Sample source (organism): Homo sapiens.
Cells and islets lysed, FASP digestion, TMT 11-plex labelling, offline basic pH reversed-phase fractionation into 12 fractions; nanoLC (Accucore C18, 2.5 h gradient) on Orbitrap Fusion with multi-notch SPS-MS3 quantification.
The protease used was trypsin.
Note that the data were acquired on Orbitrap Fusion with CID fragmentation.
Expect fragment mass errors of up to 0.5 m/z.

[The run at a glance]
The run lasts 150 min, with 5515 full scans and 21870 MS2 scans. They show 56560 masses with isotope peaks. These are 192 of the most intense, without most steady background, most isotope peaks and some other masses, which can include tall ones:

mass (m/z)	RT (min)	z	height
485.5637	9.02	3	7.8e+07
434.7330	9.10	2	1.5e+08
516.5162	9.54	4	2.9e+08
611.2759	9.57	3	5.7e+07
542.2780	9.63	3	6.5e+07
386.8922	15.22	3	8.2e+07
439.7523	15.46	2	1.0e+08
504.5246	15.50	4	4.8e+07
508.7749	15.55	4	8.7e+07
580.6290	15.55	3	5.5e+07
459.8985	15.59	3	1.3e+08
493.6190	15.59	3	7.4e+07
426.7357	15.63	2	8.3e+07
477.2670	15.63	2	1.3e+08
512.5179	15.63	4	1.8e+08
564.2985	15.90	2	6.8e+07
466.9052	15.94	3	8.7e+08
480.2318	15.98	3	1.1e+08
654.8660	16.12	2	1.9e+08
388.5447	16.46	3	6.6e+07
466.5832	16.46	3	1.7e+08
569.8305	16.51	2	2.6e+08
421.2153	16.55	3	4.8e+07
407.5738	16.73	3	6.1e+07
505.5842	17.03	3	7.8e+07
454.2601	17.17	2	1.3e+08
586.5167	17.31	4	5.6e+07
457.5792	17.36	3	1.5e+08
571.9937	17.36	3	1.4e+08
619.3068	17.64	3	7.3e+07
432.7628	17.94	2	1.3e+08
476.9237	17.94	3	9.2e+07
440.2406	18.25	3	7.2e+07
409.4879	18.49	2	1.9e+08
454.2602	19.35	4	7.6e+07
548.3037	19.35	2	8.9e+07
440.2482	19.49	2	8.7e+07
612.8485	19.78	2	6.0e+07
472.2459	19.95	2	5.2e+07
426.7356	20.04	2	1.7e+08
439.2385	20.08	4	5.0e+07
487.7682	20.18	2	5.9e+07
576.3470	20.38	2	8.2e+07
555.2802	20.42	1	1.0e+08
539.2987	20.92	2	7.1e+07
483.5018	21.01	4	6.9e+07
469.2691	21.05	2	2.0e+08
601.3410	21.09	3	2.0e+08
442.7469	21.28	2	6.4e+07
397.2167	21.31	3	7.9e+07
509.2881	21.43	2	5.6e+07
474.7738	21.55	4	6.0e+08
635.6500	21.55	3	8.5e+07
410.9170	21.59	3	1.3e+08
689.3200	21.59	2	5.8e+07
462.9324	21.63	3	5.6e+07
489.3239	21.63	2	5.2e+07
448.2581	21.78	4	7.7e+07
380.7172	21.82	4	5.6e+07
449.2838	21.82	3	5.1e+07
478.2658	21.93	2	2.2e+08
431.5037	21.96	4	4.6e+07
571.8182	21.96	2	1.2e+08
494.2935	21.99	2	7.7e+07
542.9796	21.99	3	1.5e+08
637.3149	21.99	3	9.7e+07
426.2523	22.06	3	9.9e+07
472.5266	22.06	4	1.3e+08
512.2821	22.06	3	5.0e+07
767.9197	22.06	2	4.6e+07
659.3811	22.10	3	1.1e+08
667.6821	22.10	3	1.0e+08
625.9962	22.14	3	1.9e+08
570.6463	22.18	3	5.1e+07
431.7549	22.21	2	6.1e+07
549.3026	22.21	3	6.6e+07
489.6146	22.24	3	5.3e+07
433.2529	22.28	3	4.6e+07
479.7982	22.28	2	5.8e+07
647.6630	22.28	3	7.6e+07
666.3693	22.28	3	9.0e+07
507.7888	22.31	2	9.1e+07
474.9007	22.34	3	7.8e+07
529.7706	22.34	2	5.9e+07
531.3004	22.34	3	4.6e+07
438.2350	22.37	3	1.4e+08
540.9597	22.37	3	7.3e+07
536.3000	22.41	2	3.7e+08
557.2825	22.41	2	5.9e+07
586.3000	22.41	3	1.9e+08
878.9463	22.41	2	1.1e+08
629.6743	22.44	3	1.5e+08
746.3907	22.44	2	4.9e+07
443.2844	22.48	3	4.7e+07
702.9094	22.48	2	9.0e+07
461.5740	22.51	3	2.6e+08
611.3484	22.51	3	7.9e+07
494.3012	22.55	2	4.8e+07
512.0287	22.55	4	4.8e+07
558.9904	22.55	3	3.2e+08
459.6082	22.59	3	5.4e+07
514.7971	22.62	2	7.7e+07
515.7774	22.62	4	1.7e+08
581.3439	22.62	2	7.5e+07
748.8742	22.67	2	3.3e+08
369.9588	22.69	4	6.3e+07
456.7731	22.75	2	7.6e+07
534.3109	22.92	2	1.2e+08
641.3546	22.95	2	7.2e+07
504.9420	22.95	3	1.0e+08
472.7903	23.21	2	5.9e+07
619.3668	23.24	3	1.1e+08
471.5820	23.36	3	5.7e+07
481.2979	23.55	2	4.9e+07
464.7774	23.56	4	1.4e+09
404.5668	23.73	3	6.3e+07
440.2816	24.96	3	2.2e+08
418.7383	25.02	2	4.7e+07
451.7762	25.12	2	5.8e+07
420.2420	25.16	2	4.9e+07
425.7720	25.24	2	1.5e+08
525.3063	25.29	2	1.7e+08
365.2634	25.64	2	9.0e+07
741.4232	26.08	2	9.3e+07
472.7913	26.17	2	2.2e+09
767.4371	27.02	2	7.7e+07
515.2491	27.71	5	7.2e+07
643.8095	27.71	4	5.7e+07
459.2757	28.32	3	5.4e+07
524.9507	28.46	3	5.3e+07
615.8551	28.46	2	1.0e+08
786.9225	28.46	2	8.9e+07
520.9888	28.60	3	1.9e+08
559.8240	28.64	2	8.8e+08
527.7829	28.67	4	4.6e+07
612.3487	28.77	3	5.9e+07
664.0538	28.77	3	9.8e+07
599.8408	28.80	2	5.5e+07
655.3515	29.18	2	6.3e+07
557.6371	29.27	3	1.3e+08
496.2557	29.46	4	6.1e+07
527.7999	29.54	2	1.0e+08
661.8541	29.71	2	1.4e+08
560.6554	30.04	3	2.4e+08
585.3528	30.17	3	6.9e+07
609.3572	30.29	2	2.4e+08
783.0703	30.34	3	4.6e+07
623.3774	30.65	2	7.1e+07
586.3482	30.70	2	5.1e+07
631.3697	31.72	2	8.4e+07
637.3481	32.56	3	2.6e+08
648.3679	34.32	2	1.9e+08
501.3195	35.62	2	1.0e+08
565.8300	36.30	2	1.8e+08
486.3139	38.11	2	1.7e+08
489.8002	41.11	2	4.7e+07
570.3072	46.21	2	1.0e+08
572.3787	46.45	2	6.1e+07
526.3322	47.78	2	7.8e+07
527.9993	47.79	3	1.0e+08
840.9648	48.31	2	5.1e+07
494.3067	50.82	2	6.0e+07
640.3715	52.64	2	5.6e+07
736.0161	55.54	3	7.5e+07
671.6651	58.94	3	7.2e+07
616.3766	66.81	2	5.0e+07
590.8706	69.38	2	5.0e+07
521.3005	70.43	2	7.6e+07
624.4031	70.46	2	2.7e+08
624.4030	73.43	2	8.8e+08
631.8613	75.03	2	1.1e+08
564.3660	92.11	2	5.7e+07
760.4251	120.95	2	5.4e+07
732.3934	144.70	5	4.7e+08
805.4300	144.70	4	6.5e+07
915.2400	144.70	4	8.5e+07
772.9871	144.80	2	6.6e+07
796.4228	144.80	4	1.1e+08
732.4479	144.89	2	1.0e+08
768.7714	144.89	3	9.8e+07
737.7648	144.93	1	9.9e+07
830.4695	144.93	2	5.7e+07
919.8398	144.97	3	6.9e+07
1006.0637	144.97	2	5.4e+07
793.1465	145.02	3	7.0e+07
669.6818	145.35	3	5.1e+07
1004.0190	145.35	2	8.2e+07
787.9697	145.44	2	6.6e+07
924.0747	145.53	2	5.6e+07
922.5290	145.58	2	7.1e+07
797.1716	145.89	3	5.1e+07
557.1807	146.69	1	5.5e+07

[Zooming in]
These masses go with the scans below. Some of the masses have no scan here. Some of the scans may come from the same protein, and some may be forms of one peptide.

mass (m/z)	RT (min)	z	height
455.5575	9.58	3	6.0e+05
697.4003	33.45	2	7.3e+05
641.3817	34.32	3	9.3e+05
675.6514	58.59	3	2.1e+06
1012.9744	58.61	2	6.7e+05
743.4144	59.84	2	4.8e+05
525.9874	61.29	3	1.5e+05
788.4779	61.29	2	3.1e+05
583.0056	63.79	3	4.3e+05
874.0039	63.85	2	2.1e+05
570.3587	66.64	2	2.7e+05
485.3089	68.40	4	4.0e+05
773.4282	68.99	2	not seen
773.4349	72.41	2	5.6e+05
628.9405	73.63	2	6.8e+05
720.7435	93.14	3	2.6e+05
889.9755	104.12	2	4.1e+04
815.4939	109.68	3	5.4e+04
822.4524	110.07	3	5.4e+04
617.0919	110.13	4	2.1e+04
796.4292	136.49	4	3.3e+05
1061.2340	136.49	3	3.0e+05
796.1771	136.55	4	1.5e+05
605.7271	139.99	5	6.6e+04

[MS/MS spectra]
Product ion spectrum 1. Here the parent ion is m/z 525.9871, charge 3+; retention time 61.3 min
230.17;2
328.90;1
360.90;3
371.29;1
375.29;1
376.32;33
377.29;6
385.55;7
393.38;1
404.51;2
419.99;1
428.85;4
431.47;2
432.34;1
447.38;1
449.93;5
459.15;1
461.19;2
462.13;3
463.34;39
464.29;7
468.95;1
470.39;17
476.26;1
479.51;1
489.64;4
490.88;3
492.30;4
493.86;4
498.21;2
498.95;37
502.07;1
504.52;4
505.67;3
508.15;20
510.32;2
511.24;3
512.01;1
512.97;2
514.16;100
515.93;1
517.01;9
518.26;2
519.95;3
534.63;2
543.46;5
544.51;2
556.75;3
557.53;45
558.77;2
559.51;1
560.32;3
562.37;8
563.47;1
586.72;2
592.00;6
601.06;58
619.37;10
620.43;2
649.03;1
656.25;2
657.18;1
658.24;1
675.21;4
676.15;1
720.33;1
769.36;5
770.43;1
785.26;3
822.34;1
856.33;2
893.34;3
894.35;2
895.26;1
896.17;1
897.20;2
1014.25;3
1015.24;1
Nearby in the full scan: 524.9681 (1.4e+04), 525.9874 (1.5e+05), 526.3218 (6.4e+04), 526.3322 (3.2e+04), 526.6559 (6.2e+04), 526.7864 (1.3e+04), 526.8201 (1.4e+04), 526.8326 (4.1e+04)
Best match: (tmt)-LQANISTGVSK(tmt) - 0.99
Matched peaks:
360.90	y5 2+
376.32	y1
377.29	y1 iso1
428.85	b6 2+
463.34	y2
464.29	y2 iso1
470.39	b7-H2O 2+
498.95	b8-H2O 2+
508.15	b8 2+
557.53	b9 2+
562.37	y3
563.47	y3 iso1
601.06	b10 2+
619.37	y4
620.43	y4 iso1
769.36	b5
770.43	b5 iso1

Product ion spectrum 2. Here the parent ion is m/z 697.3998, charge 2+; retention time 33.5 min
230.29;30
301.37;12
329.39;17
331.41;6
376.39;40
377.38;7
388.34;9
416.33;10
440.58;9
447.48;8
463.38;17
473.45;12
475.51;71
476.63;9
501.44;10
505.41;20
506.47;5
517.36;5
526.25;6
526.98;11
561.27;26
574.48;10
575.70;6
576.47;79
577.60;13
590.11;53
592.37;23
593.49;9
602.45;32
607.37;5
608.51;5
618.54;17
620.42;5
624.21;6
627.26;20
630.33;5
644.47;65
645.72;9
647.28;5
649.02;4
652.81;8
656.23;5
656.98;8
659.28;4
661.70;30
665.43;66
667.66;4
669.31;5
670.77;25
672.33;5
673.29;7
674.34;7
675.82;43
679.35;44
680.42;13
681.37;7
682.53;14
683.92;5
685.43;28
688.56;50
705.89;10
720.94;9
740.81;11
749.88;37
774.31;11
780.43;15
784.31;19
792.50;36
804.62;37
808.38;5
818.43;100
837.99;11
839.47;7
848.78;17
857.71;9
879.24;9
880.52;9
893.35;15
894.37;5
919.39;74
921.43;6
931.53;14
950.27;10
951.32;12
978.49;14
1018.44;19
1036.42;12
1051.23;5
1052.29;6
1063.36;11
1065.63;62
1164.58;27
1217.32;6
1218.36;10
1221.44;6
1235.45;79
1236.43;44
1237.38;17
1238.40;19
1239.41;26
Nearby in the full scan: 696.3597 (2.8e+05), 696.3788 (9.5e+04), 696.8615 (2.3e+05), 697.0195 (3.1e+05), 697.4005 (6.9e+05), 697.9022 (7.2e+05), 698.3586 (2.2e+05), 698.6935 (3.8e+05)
Best match: (tmt)-TGLTSDDVK(tmt) - 0.95
Matched peaks:
331.41	b1
376.39	y1
377.38	y1 iso1
388.34	b2
447.48	y6 2+
473.45	a3
475.51	y2
476.63	y2 iso1
501.44	b3
602.45	b4
688.56	p-H2O 2+
792.50	y5
804.62	b6
893.35	y6
894.37	y6 iso1
919.39	b7
1018.44	b8

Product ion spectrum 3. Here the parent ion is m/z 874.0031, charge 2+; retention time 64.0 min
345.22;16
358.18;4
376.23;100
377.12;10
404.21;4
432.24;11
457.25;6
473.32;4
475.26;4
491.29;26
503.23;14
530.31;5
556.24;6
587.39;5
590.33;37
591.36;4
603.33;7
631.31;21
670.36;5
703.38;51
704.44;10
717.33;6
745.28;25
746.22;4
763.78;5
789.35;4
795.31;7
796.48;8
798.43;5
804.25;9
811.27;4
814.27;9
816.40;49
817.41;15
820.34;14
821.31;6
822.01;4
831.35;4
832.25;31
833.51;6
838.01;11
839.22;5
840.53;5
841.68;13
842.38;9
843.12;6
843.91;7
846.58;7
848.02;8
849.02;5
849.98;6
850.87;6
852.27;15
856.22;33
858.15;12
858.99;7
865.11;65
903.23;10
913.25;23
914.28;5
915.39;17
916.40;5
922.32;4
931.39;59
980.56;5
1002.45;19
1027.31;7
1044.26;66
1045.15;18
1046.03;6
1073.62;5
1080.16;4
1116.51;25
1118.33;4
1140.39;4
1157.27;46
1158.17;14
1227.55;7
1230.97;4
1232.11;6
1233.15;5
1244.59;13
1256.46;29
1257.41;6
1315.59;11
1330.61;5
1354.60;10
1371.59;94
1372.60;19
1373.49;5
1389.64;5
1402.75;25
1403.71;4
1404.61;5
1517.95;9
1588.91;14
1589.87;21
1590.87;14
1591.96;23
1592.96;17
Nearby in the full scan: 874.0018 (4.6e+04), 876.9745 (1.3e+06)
Best match: (tmt)-DSAQNSVIIVDK(tmt) - 0.99
Matched peaks:
345.22	b1
358.18	y1-H2O
376.23	y1
377.12	y1 iso1
404.21	a2
432.24	b2
475.26	a3
491.29	y2
503.23	b3
590.33	y3
591.36	y3 iso1
603.33	a4
631.31	b4
703.38	y4
704.44	y4 iso1
717.33	a5
745.28	b5
746.22	b5 iso1
798.43	y5-H2O
804.25	a6
814.27	b6-H2O
816.40	y5
817.41	y5 iso1
832.25	b6
865.11	p-H2O 2+
913.25	b7-H2O
915.39	y6
916.40	y6 iso1
931.39	b7
1002.45	y7
1027.31	b8-NH3
1044.26	b8
1045.15	b8 iso1
1116.51	y8
1140.39	b9-NH3
1157.27	b9
1158.17	b9 iso1
1227.55	y9-NH3
1244.59	y9
1256.46	b10
1257.41	b10 iso1
1315.59	y10
1354.60	b11-NH3
1371.59	b11
1372.60	b11 iso1
1402.75	y11
1403.71	y11 iso1

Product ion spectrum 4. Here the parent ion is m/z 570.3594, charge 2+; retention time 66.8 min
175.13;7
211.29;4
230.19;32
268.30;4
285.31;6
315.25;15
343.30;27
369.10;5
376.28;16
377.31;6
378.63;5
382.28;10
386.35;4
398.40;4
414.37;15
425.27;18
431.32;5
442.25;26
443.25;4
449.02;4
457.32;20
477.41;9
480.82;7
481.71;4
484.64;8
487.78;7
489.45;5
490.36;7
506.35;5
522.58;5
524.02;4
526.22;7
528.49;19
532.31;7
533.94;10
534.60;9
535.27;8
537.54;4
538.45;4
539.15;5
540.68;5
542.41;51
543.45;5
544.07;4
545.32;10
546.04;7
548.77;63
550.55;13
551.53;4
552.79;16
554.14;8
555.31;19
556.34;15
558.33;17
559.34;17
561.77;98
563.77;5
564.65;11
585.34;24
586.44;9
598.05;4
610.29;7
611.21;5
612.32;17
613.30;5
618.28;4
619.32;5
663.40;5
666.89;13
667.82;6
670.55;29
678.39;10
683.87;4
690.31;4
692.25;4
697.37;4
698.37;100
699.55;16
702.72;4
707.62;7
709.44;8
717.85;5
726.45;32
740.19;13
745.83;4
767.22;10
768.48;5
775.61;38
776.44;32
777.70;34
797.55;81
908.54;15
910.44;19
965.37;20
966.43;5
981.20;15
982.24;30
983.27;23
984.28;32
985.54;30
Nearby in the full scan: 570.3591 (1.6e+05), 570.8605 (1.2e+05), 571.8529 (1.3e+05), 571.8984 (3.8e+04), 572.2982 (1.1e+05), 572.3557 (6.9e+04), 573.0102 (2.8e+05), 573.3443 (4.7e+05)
Best match: (tmt)-LANGLPLGR - 0.99
Matched peaks:
175.13	y1
315.25	a1
343.30	b1
386.35	a2
414.37	b2
425.27	y4-NH3
442.25	y4
443.25	y4 iso1
528.49	b3
555.31	y5
561.77	p-H2O 2+
585.34	b4
586.44	b4 iso1
612.32	y6
613.30	y6 iso1
698.37	b5
699.55	b5 iso1
709.44	y7-NH3
726.45	y7
797.55	y8
908.54	b7

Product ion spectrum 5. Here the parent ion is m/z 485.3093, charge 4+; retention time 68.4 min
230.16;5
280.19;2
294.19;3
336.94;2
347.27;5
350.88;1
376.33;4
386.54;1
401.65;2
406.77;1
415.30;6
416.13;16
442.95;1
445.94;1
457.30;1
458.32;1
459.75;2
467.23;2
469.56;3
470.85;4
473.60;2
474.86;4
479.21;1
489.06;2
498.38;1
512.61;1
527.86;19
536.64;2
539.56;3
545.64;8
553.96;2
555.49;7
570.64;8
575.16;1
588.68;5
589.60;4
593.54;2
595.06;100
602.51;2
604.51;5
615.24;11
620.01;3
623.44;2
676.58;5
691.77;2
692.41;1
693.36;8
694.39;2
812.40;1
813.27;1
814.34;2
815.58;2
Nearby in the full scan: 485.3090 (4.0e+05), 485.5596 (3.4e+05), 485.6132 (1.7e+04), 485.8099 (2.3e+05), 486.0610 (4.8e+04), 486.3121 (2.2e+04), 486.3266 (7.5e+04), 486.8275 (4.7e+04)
Best match: (tmt)-K(tmt)IEFLRPGYK(tmt) - 0.99
Matched peaks:
347.27	y4 2+
376.33	y1
416.13	b6 3+
539.56	y2
545.64	b5 2+
555.49	y7 2+
620.01	y8 2+
693.36	y4
694.39	y4 iso1

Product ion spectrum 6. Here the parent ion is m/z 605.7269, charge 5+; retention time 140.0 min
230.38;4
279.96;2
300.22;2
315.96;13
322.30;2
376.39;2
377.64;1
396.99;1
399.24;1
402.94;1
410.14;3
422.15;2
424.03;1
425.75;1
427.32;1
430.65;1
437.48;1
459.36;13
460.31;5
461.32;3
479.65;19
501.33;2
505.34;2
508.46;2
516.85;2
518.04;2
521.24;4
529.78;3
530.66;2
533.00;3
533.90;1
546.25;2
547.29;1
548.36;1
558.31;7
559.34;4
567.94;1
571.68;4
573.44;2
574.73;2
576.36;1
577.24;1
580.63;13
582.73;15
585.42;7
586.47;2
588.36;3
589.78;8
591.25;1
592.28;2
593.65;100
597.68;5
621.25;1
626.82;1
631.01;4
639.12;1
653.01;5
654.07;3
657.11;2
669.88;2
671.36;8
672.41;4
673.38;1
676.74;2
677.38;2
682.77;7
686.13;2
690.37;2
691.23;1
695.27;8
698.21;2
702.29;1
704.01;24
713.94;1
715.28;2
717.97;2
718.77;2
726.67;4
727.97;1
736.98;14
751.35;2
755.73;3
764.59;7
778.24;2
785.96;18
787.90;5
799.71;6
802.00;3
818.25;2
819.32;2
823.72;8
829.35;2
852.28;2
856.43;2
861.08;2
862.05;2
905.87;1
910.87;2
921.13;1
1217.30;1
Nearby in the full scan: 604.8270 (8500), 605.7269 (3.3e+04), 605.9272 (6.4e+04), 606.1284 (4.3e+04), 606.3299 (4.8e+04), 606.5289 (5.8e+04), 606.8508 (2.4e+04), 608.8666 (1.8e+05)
Best match: (tmt)-REDIVDTM(ox)VFK(tmt)PSDVM(ox)LVHFR - 0.99
Matched peaks:
315.96	b3 2+
322.30	y2
459.36	y3 or y7 2+
479.65	b6 2+
558.31	y4
671.36	y5
672.41	y5 iso1

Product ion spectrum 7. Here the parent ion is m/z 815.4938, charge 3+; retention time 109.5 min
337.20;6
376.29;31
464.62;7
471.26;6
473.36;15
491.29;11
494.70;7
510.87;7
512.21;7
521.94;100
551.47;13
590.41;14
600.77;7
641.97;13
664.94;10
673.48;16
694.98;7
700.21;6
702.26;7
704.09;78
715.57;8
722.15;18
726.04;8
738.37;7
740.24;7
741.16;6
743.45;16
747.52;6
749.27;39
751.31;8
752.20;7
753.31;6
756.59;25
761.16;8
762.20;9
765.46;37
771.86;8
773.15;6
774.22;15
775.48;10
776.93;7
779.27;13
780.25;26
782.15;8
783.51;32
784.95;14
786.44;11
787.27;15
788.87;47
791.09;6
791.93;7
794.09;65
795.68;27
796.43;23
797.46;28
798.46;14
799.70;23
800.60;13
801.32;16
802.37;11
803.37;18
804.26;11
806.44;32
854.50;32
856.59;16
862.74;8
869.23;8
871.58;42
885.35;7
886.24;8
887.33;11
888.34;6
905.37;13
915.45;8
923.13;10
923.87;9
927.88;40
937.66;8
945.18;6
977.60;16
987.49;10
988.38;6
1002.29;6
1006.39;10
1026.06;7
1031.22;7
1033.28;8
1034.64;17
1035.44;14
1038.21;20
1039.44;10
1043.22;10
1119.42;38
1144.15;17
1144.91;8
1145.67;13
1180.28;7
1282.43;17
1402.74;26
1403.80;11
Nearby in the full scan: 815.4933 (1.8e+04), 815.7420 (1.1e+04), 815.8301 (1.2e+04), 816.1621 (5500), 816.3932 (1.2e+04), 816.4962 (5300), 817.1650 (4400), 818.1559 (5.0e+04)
Against scan 3, this peptide measures about 697.47 Da heavier. Shared peaks include that scan's y1, y2, y3, y6 and y11.
Best match: (tmt)-IQVK(tmt)DSAQNSVIIVDK(tmt) - 0.99
Matched peaks:
376.29	y1
471.26	b2
473.36	y2-H2O
491.29	y2
521.94	b5 2+
590.41	y3
664.94	b8 2+
702.26	y11 2+
722.15	b9 2+
756.59	b10-H2O 2+
765.46	b10 2+
862.74	b12-H2O 2+
871.58	b12 2+
915.45	y6
927.88	b13 2+ or b4
977.60	b14 2+
987.49	y14 2+
1402.74	y11
1403.80	y11 iso1

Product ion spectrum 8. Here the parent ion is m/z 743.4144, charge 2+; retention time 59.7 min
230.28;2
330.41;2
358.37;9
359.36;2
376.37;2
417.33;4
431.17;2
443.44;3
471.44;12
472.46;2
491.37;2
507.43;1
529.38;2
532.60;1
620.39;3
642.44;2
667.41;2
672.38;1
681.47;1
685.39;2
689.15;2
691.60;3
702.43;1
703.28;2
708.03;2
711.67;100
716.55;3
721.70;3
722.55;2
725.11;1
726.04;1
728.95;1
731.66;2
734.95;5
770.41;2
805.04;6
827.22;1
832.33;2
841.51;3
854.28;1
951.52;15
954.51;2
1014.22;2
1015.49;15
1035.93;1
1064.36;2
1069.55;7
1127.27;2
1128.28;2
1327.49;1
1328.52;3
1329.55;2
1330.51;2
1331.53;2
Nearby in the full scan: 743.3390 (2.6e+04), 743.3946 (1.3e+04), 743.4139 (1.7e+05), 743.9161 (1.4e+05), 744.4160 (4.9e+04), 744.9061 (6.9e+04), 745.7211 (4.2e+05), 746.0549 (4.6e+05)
Best match: (tmt)-ELGLQAIDNQR - 0.90
Matched peaks:
358.37	y6 2+
417.33	y3
716.55	y6
770.41	b5
841.51	b6
954.51	b7
1069.55	b8

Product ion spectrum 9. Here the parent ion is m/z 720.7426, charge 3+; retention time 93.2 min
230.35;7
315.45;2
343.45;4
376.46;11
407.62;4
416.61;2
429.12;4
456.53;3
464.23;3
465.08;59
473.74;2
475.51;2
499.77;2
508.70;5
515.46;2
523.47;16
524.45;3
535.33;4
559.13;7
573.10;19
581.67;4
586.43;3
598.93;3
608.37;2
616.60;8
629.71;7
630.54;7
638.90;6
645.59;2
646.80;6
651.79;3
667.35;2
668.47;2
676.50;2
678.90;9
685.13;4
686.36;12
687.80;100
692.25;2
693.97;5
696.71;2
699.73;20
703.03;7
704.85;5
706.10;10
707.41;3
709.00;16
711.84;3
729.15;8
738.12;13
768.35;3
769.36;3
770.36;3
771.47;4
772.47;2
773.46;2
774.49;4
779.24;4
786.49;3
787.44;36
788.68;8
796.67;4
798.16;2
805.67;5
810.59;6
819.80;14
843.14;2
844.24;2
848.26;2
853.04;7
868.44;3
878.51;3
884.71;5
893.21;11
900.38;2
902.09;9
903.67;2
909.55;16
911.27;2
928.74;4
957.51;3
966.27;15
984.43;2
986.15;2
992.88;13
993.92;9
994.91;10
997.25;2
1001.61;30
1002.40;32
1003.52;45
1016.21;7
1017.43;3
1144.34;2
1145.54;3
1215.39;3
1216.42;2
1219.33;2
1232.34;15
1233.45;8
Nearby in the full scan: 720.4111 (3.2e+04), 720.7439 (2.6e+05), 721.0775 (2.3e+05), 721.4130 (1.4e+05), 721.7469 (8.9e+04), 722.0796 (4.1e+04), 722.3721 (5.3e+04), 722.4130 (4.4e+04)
Best match: (tmt)-LLK(tmt)DSENDTYFK(tmt) - 0.99
Matched peaks:
376.46	y1
465.08	b4 2+
523.47	y2
524.45	y2 iso1
573.10	b6 2+ or y7 2+
686.36	y3
687.80	b8 2+
729.15	b9-H2O 2+
738.12	b9 2+
787.44	y4
819.80	b10 2+
853.04	y10 2+
893.21	b11 2+
909.55	y11 2+
928.74	b4
1145.54	y7
1232.34	y8
1233.45	y8 iso1

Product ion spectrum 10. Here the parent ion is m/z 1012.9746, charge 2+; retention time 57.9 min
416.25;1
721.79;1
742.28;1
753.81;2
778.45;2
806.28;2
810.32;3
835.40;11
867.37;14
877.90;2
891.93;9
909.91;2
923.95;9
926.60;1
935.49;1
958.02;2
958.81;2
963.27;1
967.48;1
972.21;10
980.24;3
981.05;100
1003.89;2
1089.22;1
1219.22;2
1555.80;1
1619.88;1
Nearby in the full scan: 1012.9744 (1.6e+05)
Best match: (tmt)-GEM(ox)SRPGEVC(cam)SALNLC(cam) - 0.85 / (tmt)-GEMSRP(ox)GEVC(cam)SALNLC(cam) - 0.05
Positional isomers that this scan does not fully resolve.
Matched peaks (first sequence):
806.28	b5
810.32	b13 2+
867.37	b14 2+
923.95	b15 2+
1219.22	y11

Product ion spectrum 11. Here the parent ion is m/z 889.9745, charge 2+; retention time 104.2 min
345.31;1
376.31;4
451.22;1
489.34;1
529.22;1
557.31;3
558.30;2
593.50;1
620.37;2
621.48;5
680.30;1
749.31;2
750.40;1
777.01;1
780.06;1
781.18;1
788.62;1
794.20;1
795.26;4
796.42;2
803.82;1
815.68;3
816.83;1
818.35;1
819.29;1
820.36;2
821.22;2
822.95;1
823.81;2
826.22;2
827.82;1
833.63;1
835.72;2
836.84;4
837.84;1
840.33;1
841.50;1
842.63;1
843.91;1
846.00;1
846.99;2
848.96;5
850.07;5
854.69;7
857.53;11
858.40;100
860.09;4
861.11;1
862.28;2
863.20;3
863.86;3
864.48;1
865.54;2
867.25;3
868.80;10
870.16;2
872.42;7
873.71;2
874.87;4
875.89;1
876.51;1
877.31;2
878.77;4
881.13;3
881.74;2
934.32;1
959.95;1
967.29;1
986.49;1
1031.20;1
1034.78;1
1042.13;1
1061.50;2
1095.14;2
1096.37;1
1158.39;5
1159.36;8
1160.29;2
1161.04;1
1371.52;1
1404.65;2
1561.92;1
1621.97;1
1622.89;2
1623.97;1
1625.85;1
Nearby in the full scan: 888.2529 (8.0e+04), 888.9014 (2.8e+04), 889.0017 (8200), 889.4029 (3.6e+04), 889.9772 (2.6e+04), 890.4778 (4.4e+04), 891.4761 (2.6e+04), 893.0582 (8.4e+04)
Best match: (tmt)-DM(ox)EPQLAEMIK(tmt) - 0.90
Matched peaks:
376.31	y1
620.37	y3
749.31	y4
750.40	y4 iso1
881.13	p-H2O 2+
1159.36	b8
1160.29	b8 iso1

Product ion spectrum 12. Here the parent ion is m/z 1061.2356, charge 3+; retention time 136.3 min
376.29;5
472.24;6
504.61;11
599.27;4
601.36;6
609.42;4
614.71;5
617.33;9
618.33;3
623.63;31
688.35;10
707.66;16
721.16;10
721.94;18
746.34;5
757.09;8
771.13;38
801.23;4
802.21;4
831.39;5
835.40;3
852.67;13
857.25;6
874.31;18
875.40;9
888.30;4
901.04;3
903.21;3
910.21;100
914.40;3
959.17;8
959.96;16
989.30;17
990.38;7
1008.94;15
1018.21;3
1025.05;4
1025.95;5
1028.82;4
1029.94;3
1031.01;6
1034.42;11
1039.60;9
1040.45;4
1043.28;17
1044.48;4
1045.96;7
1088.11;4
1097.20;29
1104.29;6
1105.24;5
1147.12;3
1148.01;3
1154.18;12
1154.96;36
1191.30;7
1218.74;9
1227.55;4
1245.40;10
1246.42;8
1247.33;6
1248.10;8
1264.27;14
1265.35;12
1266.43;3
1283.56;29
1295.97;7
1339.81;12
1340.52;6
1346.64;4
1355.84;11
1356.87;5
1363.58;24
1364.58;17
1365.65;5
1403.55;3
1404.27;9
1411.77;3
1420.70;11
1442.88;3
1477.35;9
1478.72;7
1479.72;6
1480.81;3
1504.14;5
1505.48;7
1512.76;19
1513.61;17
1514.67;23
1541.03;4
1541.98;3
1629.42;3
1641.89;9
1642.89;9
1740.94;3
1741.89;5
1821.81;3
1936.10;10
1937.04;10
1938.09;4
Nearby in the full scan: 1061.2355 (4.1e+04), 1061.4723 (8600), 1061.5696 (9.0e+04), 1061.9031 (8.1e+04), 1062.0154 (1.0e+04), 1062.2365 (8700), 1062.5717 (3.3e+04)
Best match: (tmt)-IESELSK(tmt)PVVYDVC(cam)DDQEIQK(tmt) - 0.99
Matched peaks:
376.29	y1
472.24	b2
599.27	y3-H2O
617.33	y3
618.33	y3 iso1
623.63	b7 2+
688.35	b4
721.16	b9 2+
746.34	y4
771.13	b10 2+
801.23	b5
852.67	b11 2+
874.31	y5
875.40	y5 iso1
888.30	b6
910.21	b12 2+
959.96	y14-H2O 2+ or b13 2+
989.30	y6
990.38	y6 iso1
1039.60	b14 2+
1097.20	b15 2+
1104.29	y7
1105.24	y7 iso1
1154.96	b16 2+
1218.74	b17 2+
1227.55	b7-H2O
1245.40	b7
1246.42	b7 iso1
1264.27	y8
1265.35	y8 iso1
1283.56	b18 2+
1339.81	b19 2+
1355.84	y19 2+
1363.58	y9
1364.58	y9 iso1
1403.55	b20 2+
1420.70	y20 2+

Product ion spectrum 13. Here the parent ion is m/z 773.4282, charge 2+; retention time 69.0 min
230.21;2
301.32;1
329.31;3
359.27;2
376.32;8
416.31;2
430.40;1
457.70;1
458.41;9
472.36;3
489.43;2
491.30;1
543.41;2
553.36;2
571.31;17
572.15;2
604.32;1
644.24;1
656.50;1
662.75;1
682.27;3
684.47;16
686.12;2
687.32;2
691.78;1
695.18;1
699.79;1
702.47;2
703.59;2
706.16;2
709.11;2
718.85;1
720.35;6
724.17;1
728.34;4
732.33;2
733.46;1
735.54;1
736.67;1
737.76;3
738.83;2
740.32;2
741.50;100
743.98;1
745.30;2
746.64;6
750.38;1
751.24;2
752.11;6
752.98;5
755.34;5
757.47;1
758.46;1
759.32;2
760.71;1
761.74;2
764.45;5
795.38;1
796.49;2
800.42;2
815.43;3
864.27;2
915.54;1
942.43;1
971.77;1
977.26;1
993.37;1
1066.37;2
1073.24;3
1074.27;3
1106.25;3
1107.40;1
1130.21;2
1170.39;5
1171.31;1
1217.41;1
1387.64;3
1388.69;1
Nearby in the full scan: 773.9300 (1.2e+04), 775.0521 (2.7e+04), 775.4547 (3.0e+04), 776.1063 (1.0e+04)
Best match: (tmt)-WHELM(ox)LDK(tmt) - 0.90
Matched peaks:
359.27	y1-NH3
416.31	b1
553.36	b2
682.27	b3
751.24	y4
764.45	p-H2O 2+
864.27	y5
1170.39	b7
1171.31	b7 iso1

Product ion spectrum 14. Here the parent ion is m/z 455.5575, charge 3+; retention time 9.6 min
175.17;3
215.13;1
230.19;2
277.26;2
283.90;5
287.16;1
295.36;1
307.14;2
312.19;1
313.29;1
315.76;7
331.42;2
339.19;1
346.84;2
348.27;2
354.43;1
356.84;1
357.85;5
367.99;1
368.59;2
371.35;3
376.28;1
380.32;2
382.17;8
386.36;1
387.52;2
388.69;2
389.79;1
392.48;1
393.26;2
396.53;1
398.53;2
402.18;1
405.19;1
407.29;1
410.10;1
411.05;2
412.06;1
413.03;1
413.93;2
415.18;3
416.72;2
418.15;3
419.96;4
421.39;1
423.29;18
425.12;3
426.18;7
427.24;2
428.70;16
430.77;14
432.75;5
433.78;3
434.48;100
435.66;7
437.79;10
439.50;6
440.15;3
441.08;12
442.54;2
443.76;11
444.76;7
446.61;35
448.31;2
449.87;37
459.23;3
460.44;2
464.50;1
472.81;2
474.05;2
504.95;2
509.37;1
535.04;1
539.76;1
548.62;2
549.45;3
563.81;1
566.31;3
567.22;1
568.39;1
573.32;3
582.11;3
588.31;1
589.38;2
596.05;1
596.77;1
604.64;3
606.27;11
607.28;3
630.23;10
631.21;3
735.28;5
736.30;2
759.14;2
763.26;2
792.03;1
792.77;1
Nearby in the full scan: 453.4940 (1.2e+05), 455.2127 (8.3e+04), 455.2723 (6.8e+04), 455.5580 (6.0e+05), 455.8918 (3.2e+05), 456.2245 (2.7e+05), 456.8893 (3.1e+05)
Best match: (tmt)-TQFEGM(ox)NHR - 0.99
Matched peaks:
175.17	y1
315.76	y5 2+
426.18	y3
427.24	y3 iso1
441.08	b2-H2O
449.87	p-H2O 3+
459.23	b2
573.32	y4
606.27	b3
607.28	b3 iso1
630.23	y5
631.21	y5 iso1
735.28	b4
736.30	b4 iso1

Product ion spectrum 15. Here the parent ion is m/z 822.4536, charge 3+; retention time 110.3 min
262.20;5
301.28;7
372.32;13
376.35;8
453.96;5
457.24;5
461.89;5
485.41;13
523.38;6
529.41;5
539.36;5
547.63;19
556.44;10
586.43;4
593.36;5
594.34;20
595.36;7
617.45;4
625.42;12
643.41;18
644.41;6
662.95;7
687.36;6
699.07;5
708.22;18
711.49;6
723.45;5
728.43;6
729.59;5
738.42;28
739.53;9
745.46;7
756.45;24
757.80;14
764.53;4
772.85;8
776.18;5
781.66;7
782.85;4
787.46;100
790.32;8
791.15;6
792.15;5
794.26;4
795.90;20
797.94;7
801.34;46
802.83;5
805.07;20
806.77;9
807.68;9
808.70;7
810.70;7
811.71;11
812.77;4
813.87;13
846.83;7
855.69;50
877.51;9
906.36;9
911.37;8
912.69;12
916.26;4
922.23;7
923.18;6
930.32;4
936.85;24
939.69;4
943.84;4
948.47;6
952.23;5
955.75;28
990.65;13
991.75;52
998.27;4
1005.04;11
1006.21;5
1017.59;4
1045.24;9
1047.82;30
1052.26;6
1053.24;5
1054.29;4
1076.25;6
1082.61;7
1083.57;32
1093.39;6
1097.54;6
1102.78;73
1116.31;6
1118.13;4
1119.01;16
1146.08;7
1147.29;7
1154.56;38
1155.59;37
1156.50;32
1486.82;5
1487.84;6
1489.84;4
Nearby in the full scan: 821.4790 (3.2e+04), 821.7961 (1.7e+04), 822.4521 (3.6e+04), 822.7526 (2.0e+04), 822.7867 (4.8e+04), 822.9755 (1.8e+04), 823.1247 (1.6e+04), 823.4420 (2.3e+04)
Best match: (tmt)-AAIASIPVGSFEAGASGRPGPAPR - 0.99
Matched peaks:
301.28	b1
372.32	b2
485.41	b3
547.63	y12 2+
556.44	b4
594.34	y6
595.36	y6 iso1
625.42	b5-H2O
643.41	b5
644.41	b5 iso1
738.42	b6-H2O
739.53	b6-H2O iso1
756.45	b6
757.80	y16 2+
806.77	y17 2+
855.69	y18 2+
877.51	y9-NH3
936.85	b18 2+
948.47	y10-NH3
955.75	y20 2+
1005.04	b20-NH3 2+ or b20-H2O 2+
1047.82	y22 2+
1083.57	y23 2+

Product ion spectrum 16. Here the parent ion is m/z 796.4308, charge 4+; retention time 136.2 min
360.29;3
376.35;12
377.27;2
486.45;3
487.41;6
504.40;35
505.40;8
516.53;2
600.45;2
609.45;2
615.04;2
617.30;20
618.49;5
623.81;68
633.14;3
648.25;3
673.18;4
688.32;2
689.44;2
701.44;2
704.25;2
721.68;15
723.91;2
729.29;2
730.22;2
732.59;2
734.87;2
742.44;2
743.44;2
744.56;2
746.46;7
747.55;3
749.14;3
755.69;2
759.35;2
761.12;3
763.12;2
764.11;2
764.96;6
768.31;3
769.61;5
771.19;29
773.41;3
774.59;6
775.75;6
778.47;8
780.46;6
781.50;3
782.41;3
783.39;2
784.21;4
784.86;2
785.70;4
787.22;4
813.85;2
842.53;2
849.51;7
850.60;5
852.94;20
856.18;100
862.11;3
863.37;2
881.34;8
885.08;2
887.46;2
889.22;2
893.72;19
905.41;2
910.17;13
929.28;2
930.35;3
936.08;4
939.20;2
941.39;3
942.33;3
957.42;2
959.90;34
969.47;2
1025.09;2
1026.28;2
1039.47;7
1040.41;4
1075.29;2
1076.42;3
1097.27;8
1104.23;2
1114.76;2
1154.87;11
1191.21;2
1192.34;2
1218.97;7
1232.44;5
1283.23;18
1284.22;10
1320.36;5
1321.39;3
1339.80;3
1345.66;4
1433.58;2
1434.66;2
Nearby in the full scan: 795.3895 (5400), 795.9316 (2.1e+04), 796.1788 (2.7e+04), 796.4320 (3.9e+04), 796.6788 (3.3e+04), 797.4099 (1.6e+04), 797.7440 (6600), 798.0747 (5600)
Best match: (tmt)-IESELSK(tmt)PVVYDVC(cam)DDQEIQK(tmt) at M+1 - 0.99
Matched peaks:
376.35	y1
377.27	y1 iso1
504.40	y2
505.40	y2 iso1
617.30	y3
618.49	y3 iso1
623.81	b7 2+
688.32	b4
721.68	b9 2+
746.46	y4
747.55	y4 iso1
771.19	b10 2+
852.94	b11 2+
910.17	b12 2+
959.90	b13 2+
1097.27	b15 2+
1154.87	b16 2+
1283.23	b18 2+
1339.80	b19 2+
1345.66	y9-H2O

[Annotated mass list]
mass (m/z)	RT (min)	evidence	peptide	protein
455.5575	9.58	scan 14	(tmt)-TQFEGM(ox)NHR	SYNE2
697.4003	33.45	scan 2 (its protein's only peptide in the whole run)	(tmt)-TGLTSDDVK(tmt)	HERC1 (rests on one peptide)
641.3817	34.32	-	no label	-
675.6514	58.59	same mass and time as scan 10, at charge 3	(tmt)-GEM(ox)SRPGEVC(cam)SALNLC(cam) (site uncertain)	PSAP
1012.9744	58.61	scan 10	(tmt)-GEM(ox)SRPGEVC(cam)SALNLC(cam) (site uncertain)	PSAP
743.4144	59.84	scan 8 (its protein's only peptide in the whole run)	(tmt)-ELGLQAIDNQR	ARL10 (rests on one peptide)
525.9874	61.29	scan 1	(tmt)-LQANISTGVSK(tmt)	UTP20
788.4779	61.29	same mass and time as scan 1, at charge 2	(tmt)-LQANISTGVSK(tmt)	UTP20
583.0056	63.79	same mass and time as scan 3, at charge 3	(tmt)-DSAQNSVIIVDK(tmt)	TFRC
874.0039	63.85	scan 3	(tmt)-DSAQNSVIIVDK(tmt)	TFRC
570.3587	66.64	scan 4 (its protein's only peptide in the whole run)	(tmt)-LANGLPLGR	POLR3E (rests on one peptide)
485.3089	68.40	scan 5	(tmt)-K(tmt)IEFLRPGYK(tmt)	UTP20
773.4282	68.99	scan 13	(tmt)-WHELM(ox)LDK(tmt)	ASAH1
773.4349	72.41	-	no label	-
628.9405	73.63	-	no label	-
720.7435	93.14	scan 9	(tmt)-LLK(tmt)DSENDTYFK(tmt)	SYNE2
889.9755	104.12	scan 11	(tmt)-DM(ox)EPQLAEMIK(tmt)	SYNE2
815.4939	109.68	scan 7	(tmt)-IQVK(tmt)DSAQNSVIIVDK(tmt)	TFRC
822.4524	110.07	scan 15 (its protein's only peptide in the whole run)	(tmt)-AAIASIPVGSFEAGASGRPGPAPR	CIC (rests on one peptide)
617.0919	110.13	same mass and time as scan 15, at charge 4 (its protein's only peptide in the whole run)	(tmt)-AAIASIPVGSFEAGASGRPGPAPR	CIC (rests on one peptide)
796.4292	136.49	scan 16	(tmt)-IESELSK(tmt)PVVYDVC(cam)DDQEIQK(tmt) at M+1	SYNE2
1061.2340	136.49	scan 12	(tmt)-IESELSK(tmt)PVVYDVC(cam)DDQEIQK(tmt)	SYNE2
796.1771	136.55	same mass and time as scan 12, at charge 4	(tmt)-IESELSK(tmt)PVVYDVC(cam)DDQEIQK(tmt)	SYNE2
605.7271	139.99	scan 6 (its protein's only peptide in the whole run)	(tmt)-REDIVDTM(ox)VFK(tmt)PSDVM(ox)LVHFR	ATXN2L (rests on one peptide)

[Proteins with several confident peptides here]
- Scans 1 and 5: 2 peptides of Small subunit processome component 20 homolog (UTP20, O75691). These scans cover residues 634-644 and 2760-2769 of its 2785 residues.
- Scans 3 and 7: 2 peptides of Transferrin receptor protein 1 (TFRC, P02786). These scans cover residues 190-205 of its 760 residues.
- Scans 9, 11, 12, 14 and 16: 4 peptides of Nesprin-2 (SYNE2, Q8WXH0). These scans cover residues 316-327, 1306-1314, 5793-5803 and 6041-6061 of its 6885 residues.